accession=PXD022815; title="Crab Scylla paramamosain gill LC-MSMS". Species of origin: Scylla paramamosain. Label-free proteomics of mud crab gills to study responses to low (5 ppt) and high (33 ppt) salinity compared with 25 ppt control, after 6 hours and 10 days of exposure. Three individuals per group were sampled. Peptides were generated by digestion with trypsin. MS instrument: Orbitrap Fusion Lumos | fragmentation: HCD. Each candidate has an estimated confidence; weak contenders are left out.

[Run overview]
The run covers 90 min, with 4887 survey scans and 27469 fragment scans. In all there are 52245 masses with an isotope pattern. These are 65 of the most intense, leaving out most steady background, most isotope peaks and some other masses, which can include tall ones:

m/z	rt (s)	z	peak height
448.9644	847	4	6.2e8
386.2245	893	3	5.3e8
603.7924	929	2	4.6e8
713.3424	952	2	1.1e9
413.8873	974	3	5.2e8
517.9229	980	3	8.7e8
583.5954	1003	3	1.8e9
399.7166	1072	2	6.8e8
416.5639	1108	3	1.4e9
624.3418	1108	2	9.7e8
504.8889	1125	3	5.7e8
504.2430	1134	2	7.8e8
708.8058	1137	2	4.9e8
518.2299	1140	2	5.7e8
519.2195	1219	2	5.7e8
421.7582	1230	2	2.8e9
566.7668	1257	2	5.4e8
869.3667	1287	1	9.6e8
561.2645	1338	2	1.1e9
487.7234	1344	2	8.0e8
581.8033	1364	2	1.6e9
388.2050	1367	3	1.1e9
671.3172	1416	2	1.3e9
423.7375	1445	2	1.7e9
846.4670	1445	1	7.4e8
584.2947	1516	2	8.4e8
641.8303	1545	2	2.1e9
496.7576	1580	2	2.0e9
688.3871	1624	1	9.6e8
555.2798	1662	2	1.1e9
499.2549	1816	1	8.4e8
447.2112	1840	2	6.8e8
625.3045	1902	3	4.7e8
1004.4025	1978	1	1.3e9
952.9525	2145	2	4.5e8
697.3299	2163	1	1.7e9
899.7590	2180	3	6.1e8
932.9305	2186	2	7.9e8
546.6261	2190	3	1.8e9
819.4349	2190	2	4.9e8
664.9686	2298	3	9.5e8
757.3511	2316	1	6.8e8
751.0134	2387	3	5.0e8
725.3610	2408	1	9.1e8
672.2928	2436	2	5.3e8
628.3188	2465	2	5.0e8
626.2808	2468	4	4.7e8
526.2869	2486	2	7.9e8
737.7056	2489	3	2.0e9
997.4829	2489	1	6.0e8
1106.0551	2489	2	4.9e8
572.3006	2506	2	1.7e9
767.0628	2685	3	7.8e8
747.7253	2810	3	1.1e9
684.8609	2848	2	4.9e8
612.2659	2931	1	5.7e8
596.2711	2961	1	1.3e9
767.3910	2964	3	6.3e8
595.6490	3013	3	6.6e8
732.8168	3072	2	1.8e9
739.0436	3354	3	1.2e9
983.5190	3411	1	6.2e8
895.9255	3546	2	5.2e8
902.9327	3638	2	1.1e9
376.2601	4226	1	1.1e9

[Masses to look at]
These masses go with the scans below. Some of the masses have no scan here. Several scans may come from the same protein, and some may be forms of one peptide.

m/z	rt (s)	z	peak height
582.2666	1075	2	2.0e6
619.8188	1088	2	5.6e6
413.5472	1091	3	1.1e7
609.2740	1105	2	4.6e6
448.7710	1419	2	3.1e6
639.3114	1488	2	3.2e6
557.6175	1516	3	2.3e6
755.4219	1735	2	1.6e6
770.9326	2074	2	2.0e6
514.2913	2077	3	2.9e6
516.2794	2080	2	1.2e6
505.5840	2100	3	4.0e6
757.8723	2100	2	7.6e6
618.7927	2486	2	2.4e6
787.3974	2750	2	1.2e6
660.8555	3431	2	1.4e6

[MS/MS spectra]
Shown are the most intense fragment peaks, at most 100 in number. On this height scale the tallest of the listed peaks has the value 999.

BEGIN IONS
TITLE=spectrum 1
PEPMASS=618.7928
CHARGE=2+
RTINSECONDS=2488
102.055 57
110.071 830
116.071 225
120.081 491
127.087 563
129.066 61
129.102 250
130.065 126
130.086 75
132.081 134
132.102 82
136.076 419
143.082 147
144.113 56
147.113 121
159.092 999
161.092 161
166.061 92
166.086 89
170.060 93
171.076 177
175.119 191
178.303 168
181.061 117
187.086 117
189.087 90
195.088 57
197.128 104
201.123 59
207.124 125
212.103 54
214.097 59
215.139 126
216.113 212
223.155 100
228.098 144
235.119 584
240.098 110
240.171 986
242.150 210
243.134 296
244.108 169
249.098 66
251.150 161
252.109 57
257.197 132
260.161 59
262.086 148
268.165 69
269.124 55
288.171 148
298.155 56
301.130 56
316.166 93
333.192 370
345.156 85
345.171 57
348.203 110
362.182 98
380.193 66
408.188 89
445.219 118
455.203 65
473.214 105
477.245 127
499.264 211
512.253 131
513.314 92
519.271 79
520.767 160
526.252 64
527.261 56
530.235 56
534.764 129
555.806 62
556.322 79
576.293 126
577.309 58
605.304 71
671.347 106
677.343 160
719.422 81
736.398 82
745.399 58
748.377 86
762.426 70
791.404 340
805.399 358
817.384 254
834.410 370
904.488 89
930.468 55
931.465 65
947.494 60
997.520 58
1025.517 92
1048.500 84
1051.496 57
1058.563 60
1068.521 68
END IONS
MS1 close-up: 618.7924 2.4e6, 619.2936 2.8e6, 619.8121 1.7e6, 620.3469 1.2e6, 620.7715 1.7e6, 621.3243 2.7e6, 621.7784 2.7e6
Matched peaks:
ion	m/z
y1	147.113
y2	333.192
y3	519.271
y4	576.293
y5	677.343
y6	748.377
y7	805.399
y9	1048.500
b2	189.087
y1-H2O	129.102
y1-NH3	130.086
y2-NH3	316.166
b2-H2O	171.076
b3-H2O	228.098
a2	161.092
imm(W)	159.092
Best candidate: STGWGATGWWK (0.99)
Protein: Farnesoic acid O-methyl transferase domain-containing protein (O3P69_006793, A0AAW0U204)

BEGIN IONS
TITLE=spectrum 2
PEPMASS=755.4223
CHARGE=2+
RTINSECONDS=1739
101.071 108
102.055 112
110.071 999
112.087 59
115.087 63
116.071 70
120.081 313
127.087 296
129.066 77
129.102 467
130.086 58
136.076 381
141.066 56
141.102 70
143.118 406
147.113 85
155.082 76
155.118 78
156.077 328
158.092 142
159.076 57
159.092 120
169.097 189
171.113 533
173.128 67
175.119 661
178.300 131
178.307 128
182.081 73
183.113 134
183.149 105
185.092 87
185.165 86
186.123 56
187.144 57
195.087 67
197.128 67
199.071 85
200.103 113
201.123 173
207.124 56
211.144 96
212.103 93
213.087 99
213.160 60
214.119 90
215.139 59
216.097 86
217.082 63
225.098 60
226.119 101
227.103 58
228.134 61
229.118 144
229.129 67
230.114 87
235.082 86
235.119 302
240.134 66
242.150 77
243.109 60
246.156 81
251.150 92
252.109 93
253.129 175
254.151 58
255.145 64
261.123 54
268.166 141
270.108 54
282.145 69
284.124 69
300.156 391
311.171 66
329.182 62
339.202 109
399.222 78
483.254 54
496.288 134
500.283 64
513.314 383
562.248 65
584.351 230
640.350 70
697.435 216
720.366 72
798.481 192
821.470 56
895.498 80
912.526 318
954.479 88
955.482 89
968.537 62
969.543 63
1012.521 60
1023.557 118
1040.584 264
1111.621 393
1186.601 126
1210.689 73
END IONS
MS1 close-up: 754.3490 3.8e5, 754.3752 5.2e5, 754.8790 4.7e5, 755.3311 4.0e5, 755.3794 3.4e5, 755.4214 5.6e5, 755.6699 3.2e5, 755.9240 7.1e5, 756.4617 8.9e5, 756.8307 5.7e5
Matched peaks:
ion	m/z
y1	175.119
y2	246.156
y5	513.314
y6	584.351
y7	697.435
y8	798.481
y9	912.526
y10	1040.584
y11	1111.621
y12	1210.689
b2	171.113
b3	300.156
b4	399.222
y1-NH3	158.092
y2-NH3	229.129
y5-NH3	496.288
y9-NH3	895.498
y10-NH3	1023.557
b3-H2O	282.145
a2	143.118
APA internal	240.134
AVA internal	242.150
PAV internal	268.166
NTL-H2O internal	311.171
NTL internal	329.182
APAV internal	339.202
imm(Q)	101.071
imm(E)	102.055
imm(R-NH3)	112.087
Best candidate: AVEVAQNTLAPAVAR (0.99)
Protein: UDP-glucose:glycoprotein glucosyltransferase (O3P69_010074, A0AAW0SNC1)

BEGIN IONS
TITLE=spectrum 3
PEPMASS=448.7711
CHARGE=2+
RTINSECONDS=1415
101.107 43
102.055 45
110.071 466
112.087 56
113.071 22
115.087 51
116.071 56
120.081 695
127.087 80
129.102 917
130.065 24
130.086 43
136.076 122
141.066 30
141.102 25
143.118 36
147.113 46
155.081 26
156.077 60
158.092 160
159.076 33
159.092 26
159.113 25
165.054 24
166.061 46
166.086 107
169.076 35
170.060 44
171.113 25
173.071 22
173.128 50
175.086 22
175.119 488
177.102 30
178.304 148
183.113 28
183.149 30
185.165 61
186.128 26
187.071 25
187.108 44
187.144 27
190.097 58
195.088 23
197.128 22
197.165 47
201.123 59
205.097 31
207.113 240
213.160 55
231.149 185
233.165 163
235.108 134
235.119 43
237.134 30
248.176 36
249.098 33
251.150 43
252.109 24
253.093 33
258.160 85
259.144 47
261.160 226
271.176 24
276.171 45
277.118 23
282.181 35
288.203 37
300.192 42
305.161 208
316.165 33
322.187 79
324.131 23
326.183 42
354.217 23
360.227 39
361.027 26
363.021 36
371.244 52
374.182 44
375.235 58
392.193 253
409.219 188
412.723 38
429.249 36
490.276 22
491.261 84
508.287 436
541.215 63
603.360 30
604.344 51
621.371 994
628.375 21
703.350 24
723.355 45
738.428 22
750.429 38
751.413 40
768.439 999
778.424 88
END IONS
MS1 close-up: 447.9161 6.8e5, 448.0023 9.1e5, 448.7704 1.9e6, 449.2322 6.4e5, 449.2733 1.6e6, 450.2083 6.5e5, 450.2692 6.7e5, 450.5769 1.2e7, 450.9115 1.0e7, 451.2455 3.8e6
Matched peaks:
ion	m/z
y1	175.119
y2	322.187
y3	409.219
y4	508.287
y5	621.371
y6	768.439
b2	276.171
y1-NH3	158.092
y2-NH3	305.161
y3-NH3	392.193
y4-H2O	490.276
y4-NH3	491.261
y5-H2O	603.360
y5-NH3	604.344
y6-H2O	750.429
y6-NH3	751.413
b2-H2O	258.160
b2-NH3	259.144
b3-H2O	371.244
a1	101.107
a2	248.176
VS-CO internal	159.113
LV-CO internal	185.165
VS internal	187.108
SF-CO internal	207.113
LV internal	213.160
FL-CO internal	233.165
SF internal	235.108
FL internal	261.160
LVS-H2O internal	282.181
LVS internal	300.192
FLV internal	360.227
imm(R-NH3)	112.087
imm(F)	120.081
Best candidate: KFLVSFR (0.99)
Protein: Farnesoic acid O-methyl transferase domain-containing protein (O3P69_006793, A0AAW0U204)

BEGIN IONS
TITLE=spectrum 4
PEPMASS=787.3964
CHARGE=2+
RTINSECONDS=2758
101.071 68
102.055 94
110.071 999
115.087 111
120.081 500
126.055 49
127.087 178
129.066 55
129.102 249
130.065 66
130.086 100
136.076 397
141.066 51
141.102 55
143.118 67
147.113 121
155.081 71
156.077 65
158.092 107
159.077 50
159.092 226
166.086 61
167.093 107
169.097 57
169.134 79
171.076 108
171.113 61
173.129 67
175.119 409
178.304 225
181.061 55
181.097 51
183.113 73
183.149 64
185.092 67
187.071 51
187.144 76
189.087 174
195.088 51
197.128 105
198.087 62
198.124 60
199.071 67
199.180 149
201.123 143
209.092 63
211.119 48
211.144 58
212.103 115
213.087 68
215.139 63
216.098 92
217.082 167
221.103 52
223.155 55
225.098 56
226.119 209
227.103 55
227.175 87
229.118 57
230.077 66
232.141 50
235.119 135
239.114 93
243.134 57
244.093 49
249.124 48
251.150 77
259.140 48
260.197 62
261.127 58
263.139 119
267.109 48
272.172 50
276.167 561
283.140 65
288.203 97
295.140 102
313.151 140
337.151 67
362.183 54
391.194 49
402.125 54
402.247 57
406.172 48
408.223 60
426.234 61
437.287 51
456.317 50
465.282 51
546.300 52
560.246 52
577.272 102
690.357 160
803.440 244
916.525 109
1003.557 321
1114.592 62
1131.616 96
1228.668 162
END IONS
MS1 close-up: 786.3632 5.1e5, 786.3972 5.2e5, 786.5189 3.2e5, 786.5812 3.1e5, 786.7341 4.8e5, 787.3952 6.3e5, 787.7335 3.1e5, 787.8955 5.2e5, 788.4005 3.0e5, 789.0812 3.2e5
Matched peaks:
ion	m/z
y1	175.119
y2	276.167
y3	391.194
y4	577.272
y5	690.357
y6	803.440
y7	916.525
y8	1003.557
y9	1131.616
y10	1228.668
b2	217.082
y1-NH3	158.092
y2-NH3	259.140
y4-NH3	560.246
y9-NH3	1114.592
b2-H2O	199.071
a2	189.087
PQS-H2O internal	295.140
PQS internal	313.151
PQSI internal	426.234
imm(Q)	101.071
imm(E)	102.055
imm(W)	159.092
Best candidate: SEEPQSIIIWDTR (0.99)
Protein: Eukaryotic translation initiation factor 3 subunit B (O3P69_019701, A0AAW0SYA4)

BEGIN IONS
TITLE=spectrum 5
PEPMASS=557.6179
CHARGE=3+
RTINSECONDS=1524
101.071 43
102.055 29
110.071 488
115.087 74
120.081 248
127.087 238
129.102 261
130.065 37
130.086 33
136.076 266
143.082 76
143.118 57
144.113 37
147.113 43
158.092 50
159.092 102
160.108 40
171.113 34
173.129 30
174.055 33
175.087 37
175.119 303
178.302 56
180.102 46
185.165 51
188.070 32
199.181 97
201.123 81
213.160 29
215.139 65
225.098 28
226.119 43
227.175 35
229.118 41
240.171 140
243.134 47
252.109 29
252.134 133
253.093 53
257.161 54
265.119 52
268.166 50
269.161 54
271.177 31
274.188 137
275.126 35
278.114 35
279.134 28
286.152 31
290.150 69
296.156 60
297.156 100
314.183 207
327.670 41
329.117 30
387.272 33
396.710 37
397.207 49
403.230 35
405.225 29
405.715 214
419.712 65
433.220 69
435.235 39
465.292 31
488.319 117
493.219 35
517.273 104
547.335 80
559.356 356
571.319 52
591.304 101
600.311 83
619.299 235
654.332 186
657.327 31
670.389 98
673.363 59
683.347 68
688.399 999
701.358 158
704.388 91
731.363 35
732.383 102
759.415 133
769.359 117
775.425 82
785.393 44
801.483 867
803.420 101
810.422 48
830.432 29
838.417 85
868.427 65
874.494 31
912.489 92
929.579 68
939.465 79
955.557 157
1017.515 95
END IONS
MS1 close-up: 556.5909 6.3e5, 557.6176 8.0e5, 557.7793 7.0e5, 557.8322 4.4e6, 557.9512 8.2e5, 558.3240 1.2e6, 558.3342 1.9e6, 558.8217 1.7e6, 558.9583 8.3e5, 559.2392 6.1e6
Matched peaks:
ion	m/z
y1	175.119
y2	274.188
y3	403.230
y4	517.273
y5	654.332
y5++	327.670
y6	769.359
y7	868.427
y8	939.465
b2	286.152
b3	433.220
b4	619.299
b5	732.383
b6	803.420
b8	1017.515
y1-NH3	158.092
y2-NH3	257.161
a3	405.225
a4	591.304
a5	704.388
a6	775.425
imm(E)	102.055
imm(H)	110.071
imm(F)	120.081
imm(W)	159.092
Best candidate: REFWIAVDHNEVR (0.99)
Protein: Farnesoic acid O-methyl transferase domain-containing protein (O3P69_006793, A0AAW0U204)

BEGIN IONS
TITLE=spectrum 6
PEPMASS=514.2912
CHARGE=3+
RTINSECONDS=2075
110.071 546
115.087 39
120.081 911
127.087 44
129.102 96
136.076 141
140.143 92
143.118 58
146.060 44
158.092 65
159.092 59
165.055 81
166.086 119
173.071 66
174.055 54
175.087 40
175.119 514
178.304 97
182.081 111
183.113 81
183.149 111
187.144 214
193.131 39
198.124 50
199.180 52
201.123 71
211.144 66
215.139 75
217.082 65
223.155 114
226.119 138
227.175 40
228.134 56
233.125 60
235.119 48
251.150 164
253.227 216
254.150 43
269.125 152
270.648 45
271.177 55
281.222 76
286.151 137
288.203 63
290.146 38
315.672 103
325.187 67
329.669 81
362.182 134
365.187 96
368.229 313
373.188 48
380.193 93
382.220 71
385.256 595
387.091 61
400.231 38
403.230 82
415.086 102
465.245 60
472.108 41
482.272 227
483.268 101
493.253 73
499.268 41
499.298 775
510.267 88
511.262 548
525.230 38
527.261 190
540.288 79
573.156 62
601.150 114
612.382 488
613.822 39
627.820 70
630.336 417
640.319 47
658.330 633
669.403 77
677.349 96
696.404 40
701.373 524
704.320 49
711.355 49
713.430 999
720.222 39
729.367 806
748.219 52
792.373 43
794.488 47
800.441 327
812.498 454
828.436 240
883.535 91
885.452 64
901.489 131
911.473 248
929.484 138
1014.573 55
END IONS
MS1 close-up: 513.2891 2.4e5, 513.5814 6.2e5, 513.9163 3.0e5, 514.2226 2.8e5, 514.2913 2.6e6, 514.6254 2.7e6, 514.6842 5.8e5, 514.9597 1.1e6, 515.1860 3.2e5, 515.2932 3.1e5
Matched peaks:
ion	m/z
y1	175.119
y2	288.203
y3	385.256
y3++	193.131
y4	499.298
y5	612.382
y6	713.430
y7	812.498
y8	883.535
b2	286.151
b4	511.262
b5	658.330
b5++	329.669
b6	729.367
b6++	365.187
b7	828.436
b8	929.484
b8++	465.245
y1-NH3	158.092
y2-NH3	271.177
y3-NH3	368.229
y4-NH3	482.272
y6-NH3	696.404
y7-H2O	794.488
b2-NH3	269.125
b4-H2O	493.253
b5-H2O	640.319
b6-H2O	711.355
b8-H2O	911.473
a4	483.268
a5	630.336
a6	701.373
a7	800.441
a8	901.489
VT-H2O internal	183.113
PI-CO internal	183.149
TL-CO internal	187.144
PQ-CO internal	198.124
VT internal	201.123
PI internal	211.144
TL internal	215.139
PQ internal	226.119
LN internal	228.134
LNP internal	325.187
PQF internal	373.188
RPQ internal	382.220
imm(F)	120.081
Best candidate: ERPQFAVTLNPIR (0.99)
Protein: Thrombospondin-like N-terminal domain-containing protein (O3P69_007548, A0AAW0UYQ6)

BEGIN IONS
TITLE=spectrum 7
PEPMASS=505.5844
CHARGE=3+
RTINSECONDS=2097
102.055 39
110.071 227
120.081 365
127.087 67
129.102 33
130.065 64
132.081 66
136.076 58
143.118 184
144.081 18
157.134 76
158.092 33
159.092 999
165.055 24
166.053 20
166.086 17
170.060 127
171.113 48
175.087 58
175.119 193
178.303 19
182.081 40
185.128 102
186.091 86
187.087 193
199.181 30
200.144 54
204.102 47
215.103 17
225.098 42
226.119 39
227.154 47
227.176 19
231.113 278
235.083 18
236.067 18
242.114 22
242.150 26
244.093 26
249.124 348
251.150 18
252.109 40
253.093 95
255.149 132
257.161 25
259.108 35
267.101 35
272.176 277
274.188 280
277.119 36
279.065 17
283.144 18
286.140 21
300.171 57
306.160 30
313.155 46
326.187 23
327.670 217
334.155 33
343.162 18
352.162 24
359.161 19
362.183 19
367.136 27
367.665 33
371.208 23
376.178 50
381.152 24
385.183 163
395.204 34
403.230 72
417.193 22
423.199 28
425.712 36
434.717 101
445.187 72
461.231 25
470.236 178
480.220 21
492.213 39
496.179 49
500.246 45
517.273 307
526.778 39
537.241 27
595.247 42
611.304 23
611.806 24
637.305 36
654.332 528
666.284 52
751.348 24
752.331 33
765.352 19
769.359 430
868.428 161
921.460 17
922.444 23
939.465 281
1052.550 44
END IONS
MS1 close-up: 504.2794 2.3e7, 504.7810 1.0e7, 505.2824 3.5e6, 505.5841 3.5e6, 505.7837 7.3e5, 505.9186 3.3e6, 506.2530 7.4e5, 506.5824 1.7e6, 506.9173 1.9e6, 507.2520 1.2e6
Relative to scan 5, the neutral mass is about 156.10 Da lighter. Recurring here: that scan's y2, y3, y4, y5, y5++, y6, y7 and y8. Shifted by that mass: scan 5's b3 to 277.119 (b2 here).
Matched peaks:
ion	m/z
y1	175.119
y2	274.188
y3	403.230
y4	517.273
y5	654.332
y5++	327.670
y6	769.359
y6++	385.183
y7	868.428
y7++	434.717
y8	939.465
y8++	470.236
y9	1052.550
y9++	526.778
b2	277.119
y1-NH3	158.092
y2-NH3	257.161
y4-NH3	500.246
y5-NH3	637.305
y6-H2O	751.348
y6-NH3	752.331
y6-H2O++	376.178
y7-H2O++	425.712
y8-H2O	921.460
y8-NH3	922.444
y8-H2O++	461.231
y10-NH3++	611.304
b2-H2O	259.108
b3-H2O	445.187
a1	102.055
a2	249.124
AV-CO internal	143.118
IA-CO internal	157.134
AV internal	171.113
IA internal	185.128
VD internal	215.103
DH-CO internal	225.098
NE internal	244.093
HN internal	252.109
DH internal	253.093
WI-CO internal	272.176
AVD internal	286.140
WI internal	300.171
FW-CO internal	306.160
FW internal	334.155
NEV internal	343.162
VDH internal	352.162
DHN internal	367.136
WIA internal	371.208
HNE internal	381.152
AVDH internal	423.199
HNEV internal	480.220
DHNE internal	496.179
imm(H)	110.071
imm(F)	120.081
imm(W)	159.092
y10-NH3++ 13C	611.806
Best candidate: EFWIAVDHNEVR (0.99)
Protein: Farnesoic acid O-methyl transferase domain-containing protein (O3P69_006793, A0AAW0U204)

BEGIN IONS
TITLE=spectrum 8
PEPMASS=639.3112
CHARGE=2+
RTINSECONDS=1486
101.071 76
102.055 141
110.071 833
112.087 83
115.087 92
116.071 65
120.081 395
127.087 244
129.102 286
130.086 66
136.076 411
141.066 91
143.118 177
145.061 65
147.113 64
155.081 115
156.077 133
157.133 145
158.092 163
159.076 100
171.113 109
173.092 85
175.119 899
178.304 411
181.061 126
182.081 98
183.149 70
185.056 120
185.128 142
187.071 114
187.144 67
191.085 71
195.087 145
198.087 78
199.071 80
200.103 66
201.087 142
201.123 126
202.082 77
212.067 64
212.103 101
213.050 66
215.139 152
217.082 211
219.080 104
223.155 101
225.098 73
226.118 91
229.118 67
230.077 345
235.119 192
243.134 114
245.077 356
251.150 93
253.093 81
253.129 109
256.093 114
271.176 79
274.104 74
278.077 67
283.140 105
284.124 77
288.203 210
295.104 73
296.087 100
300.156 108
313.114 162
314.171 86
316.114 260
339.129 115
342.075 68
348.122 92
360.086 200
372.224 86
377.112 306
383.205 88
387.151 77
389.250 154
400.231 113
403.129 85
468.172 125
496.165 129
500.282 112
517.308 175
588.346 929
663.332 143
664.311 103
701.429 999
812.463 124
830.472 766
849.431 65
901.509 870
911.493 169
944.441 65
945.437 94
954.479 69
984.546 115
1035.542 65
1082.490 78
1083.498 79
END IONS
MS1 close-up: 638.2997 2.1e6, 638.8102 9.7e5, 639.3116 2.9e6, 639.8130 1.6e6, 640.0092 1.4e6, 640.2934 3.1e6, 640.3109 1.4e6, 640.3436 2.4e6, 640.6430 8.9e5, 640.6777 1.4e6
Matched peaks:
ion	m/z
y1	175.119
y2	288.203
y3	389.250
y4	517.308
y5	588.346
y6	701.429
y7	830.472
y8	901.509
b2	230.077
b3	377.112
y1-NH3	158.092
y2-NH3	271.176
y3-NH3	372.224
y4-NH3	500.282
y7-H2O	812.463
y9-CH4SO	984.546
b2-H2O	212.067
b2-NH3	213.050
b3-CH4SO	313.114
b3-NH3	360.086
a2	202.082
AEI internal	314.171
M(ox)AE internal	348.122
imm(Q)	101.071
imm(E)	102.055
imm(R-NH3)	112.087
Best candidate: DNM(ox)AEIAQTLR (0.99)
Protein: Thrombospondin-like N-terminal domain-containing protein (O3P69_007548, A0AAW0UYQ6)

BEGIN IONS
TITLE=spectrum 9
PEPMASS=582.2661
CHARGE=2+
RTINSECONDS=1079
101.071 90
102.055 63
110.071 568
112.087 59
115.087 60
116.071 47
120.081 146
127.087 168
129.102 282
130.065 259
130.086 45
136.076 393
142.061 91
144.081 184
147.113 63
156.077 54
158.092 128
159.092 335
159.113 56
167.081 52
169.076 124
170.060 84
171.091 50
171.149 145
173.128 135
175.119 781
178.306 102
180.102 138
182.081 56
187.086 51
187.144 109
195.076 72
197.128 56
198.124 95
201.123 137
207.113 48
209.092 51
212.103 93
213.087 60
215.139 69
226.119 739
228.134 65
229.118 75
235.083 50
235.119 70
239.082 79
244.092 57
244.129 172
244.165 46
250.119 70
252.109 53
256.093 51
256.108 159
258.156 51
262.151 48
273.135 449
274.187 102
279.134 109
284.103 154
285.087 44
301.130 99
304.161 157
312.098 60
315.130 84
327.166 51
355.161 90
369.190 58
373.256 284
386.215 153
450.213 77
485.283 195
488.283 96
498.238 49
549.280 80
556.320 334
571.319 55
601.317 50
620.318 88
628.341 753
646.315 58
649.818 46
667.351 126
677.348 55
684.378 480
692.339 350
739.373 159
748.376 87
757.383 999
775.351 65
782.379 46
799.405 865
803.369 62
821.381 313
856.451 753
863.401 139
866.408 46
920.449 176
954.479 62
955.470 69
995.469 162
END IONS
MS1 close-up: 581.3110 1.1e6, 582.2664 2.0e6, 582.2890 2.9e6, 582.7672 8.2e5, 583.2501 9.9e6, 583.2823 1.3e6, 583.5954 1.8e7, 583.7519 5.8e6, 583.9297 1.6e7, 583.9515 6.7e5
Matched peaks:
ion	m/z
y1	175.119
y3	450.213
y4	549.280
y5	620.318
y6	748.376
y7	863.401
b2	301.130
y1-NH3	158.092
y2-CH4SO	258.156
y3-CH4SO	386.215
y4-CH4SO	485.283
y5-CH4SO	556.320
y6-CH4SO	684.378
y7-CH4SO	799.405
b2-NH3	284.103
a2	273.135
imm(Q)	101.071
imm(R-NH3)	112.087
imm(W)	159.092
Best candidate: NWDQAVQM(ox)R (0.90)
Protein: ATP-dependent 6-phosphofructokinase (O3P69_000522, A0AAW0UUZ1)

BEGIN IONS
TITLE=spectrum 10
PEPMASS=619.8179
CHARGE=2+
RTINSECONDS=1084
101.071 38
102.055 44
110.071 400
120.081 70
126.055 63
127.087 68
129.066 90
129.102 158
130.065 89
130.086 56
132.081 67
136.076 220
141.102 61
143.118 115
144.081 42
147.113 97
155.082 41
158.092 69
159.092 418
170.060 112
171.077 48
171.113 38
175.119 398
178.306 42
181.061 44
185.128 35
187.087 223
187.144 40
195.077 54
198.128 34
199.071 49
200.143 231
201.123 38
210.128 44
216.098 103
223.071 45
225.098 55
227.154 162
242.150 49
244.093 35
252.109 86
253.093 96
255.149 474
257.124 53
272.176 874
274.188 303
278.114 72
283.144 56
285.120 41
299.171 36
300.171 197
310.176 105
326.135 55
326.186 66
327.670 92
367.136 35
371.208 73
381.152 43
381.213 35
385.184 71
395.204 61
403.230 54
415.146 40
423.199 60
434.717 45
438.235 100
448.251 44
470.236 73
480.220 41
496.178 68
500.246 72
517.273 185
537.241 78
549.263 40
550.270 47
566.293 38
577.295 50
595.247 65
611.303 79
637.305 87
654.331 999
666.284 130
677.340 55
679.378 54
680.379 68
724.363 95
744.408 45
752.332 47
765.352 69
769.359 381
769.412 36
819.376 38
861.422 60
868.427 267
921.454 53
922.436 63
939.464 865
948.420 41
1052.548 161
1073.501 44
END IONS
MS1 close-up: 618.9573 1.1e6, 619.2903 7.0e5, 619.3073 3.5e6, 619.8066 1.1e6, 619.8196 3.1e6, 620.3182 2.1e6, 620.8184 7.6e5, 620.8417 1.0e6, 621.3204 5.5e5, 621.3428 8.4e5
Relative to scan 7, the neutral mass is about 276.11 Da lighter. Recurring here: that scan's y5++, y6, y6++, y7, y7++, y8, y8++ and y9.
Matched peaks:
ion	m/z
y1	175.119
y2	274.188
y3	403.230
y4	517.273
y5	654.331
y5++	327.670
y6	769.359
y6++	385.184
y7	868.427
y7++	434.717
y8	939.464
y8++	470.236
y9	1052.548
b2	300.171
b3	371.208
y1-NH3	158.092
y4-NH3	500.246
y5-NH3	637.305
y6-NH3	752.332
y8-H2O	921.454
y8-NH3	922.436
b7-NH3	819.376
b8-NH3	948.420
a2	272.176
p-NH3++	611.303
AV-CO internal	143.118
AV internal	171.113
IA internal	185.128
NE-CO internal	216.098
DH-CO internal	225.098
NE internal	244.093
HN internal	252.109
DH internal	253.093
DHN internal	367.136
HNE internal	381.152
AVDH internal	423.199
HNEV internal	480.220
DHNE internal	496.178
imm(E)	102.055
imm(H)	110.071
imm(W)	159.092
Best candidate: WIAVDHNEVR (0.99)
Protein: Farnesoic acid O-methyl transferase domain-containing protein (O3P69_006793, A0AAW0U204)

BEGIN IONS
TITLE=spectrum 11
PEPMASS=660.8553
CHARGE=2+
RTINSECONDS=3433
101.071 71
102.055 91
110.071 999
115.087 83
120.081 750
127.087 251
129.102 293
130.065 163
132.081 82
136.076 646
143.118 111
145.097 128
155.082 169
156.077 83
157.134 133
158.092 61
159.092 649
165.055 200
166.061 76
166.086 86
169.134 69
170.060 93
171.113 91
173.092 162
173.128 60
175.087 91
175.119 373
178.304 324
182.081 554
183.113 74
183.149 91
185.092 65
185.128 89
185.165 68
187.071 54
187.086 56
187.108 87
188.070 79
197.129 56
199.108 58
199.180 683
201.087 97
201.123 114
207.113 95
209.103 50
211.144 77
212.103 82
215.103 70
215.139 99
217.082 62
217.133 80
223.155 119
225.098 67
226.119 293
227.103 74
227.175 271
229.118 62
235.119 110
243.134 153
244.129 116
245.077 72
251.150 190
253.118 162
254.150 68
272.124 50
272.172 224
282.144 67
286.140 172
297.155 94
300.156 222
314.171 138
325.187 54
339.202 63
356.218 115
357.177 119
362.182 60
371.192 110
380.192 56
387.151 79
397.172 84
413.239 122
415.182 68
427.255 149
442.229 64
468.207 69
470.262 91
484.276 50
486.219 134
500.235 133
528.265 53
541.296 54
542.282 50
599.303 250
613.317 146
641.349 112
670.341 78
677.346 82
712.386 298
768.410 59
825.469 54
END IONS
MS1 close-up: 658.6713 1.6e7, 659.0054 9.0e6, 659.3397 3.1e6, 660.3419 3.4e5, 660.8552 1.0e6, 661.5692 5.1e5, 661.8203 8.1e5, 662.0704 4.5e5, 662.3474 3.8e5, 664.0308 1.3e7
Matched peaks:
ion	m/z
y1	182.081
y2	253.118
b2	227.175
b3	356.218
b4	427.255
b6	641.349
b7	712.386
b8	825.469
a2	199.180
AAT-H2O internal	226.119
AAT internal	244.129
EAV-H2O internal	282.144
AVD internal	286.140
EAV internal	300.156
IEA internal	314.171
AVDA internal	357.177
DAIA internal	371.192
IEAV internal	413.239
EAVD internal	415.182
imm(E)	102.055
imm(Y)	136.076
Best candidate: IIEAVDAIAATAY (0.95)
Protein: ATP-dependent 6-phosphofructokinase (O3P69_000522, A0AAW0UUZ1)

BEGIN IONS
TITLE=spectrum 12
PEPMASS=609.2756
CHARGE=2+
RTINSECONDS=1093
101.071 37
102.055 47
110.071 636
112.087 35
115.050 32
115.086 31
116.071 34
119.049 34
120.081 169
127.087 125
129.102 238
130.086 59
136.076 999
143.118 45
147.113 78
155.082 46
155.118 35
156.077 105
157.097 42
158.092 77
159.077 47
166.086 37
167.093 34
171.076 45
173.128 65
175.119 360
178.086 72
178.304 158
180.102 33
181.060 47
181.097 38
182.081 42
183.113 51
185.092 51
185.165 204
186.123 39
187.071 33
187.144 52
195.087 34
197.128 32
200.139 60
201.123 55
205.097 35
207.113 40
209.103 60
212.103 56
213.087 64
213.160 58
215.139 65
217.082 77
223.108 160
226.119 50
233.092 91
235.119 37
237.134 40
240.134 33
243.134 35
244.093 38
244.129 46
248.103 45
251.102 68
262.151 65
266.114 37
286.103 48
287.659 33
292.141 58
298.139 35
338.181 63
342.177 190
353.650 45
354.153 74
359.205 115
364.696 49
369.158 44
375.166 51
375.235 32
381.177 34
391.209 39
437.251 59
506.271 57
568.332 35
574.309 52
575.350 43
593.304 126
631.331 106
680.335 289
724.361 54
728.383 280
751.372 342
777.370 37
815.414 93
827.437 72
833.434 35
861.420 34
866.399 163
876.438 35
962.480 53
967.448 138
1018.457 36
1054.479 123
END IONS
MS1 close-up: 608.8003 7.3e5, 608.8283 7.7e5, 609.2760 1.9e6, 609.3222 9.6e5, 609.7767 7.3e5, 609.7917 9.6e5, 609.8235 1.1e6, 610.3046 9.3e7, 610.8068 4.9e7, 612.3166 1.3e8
Matched peaks:
ion	m/z
y1	175.119
y2	262.151
y3	359.205
y4	506.271
y5	593.304
y6	680.335
y7	751.372
y8	866.399
y9	967.448
y10	1054.479
b2	251.102
y1-NH3	158.092
y3-NH3	342.177
b2-H2O	233.092
a2	223.108
imm(R-NH3)	112.087
imm(F)	120.081
imm(Y)	136.076
Best candidate: YSTDASSFPSR (0.99)
Protein: Probable ATP-dependent RNA helicase DDX46 (O3P69_015446, A0AAW0T5X0)

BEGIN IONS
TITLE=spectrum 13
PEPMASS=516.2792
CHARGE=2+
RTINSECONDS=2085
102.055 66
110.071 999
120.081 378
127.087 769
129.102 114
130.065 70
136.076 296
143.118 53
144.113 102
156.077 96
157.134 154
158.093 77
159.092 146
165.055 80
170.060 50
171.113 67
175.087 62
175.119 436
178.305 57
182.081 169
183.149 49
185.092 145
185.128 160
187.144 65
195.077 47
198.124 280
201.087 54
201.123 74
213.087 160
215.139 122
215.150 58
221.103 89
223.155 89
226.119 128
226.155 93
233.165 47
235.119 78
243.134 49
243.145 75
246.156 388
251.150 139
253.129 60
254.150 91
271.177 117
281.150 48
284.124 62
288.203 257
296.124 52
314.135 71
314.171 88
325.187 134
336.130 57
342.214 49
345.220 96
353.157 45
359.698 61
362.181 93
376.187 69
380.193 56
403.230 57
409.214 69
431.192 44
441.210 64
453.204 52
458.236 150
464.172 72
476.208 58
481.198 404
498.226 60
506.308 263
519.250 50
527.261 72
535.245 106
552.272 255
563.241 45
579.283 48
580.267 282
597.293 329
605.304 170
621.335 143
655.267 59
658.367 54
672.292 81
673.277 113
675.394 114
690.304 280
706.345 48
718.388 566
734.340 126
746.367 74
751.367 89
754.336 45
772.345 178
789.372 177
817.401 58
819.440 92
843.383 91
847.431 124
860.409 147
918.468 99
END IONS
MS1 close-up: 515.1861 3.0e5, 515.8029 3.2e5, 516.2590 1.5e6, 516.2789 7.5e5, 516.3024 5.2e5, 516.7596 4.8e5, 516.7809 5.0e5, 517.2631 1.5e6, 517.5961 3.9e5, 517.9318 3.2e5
Matched peaks:
ion	m/z
y1	175.119
y2	246.156
y4	458.236
y5	605.304
y6	718.388
y6++	359.698
y7	847.431
y8	918.468
b2	185.128
b3	314.171
y1-NH3	158.093
y4-NH3	441.210
a2	157.134
PDA internal	284.124
FPDA internal	431.192
imm(E)	102.055
imm(F)	120.081
Best candidate: LAELFPDAR (0.99)
Protein: PH domain-containing protein (O3P69_015417, A0AAW0T5M2)

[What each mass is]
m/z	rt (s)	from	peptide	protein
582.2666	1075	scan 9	NWDQAVQM(ox)R	ATP-dependent 6-phosphofructokinase (A0AAW0UUZ1)
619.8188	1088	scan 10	WIAVDHNEVR	Farnesoic acid O-methyl transferase domain-containing protein (A0AAW0U204)
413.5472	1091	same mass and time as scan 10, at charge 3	WIAVDHNEVR	Farnesoic acid O-methyl transferase domain-containing protein (A0AAW0U204)
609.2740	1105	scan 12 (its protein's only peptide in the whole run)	YSTDASSFPSR	Probable ATP-dependent RNA helicase DDX46 (A0AAW0T5X0) (rests on one peptide)
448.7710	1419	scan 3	KFLVSFR	Farnesoic acid O-methyl transferase domain-containing protein (A0AAW0U204)
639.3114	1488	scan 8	DNM(ox)AEIAQTLR	Thrombospondin-like N-terminal domain-containing protein (A0AAW0UYQ6)
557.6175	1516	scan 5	REFWIAVDHNEVR	Farnesoic acid O-methyl transferase domain-containing protein (A0AAW0U204)
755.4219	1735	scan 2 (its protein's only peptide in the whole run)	AVEVAQNTLAPAVAR	UDP-glucose:glycoprotein glucosyltransferase (A0AAW0SNC1) (rests on one peptide)
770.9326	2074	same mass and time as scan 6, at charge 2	ERPQFAVTLNPIR	Thrombospondin-like N-terminal domain-containing protein (A0AAW0UYQ6)
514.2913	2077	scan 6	ERPQFAVTLNPIR	Thrombospondin-like N-terminal domain-containing protein (A0AAW0UYQ6)
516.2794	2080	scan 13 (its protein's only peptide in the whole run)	LAELFPDAR	PH domain-containing protein (A0AAW0T5M2) (rests on one peptide)
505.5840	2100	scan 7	EFWIAVDHNEVR	Farnesoic acid O-methyl transferase domain-containing protein (A0AAW0U204)
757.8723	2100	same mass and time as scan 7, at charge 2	EFWIAVDHNEVR	Farnesoic acid O-methyl transferase domain-containing protein (A0AAW0U204)
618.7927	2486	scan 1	STGWGATGWWK	Farnesoic acid O-methyl transferase domain-containing protein (A0AAW0U204)
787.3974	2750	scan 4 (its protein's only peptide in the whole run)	SEEPQSIIIWDTR	Eukaryotic translation initiation factor 3 subunit B (A0AAW0SYA4) (rests on one peptide)
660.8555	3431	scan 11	IIEAVDAIAATAY	ATP-dependent 6-phosphofructokinase (A0AAW0UUZ1)

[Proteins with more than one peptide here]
- Scans 1, 3, 5, 7 and 10: 5 peptides of Farnesoic acid O-methyl transferase domain-containing protein (O3P69_006793, A0AAW0U204). These scans cover residues 88-100, 127-137 and 230-236 of its 280 residues.
- Scans 6 and 8: 2 peptides of Thrombospondin-like N-terminal domain-containing protein (O3P69_007548, A0AAW0UYQ6). These scans cover residues 143-155 and 863-873 of its 1015 residues.
- Scans 9 and 11: 2 peptides of ATP-dependent 6-phosphofructokinase (O3P69_000522, A0AAW0UUZ1). These scans cover residues 373-385 and 554-562 of its 982 residues.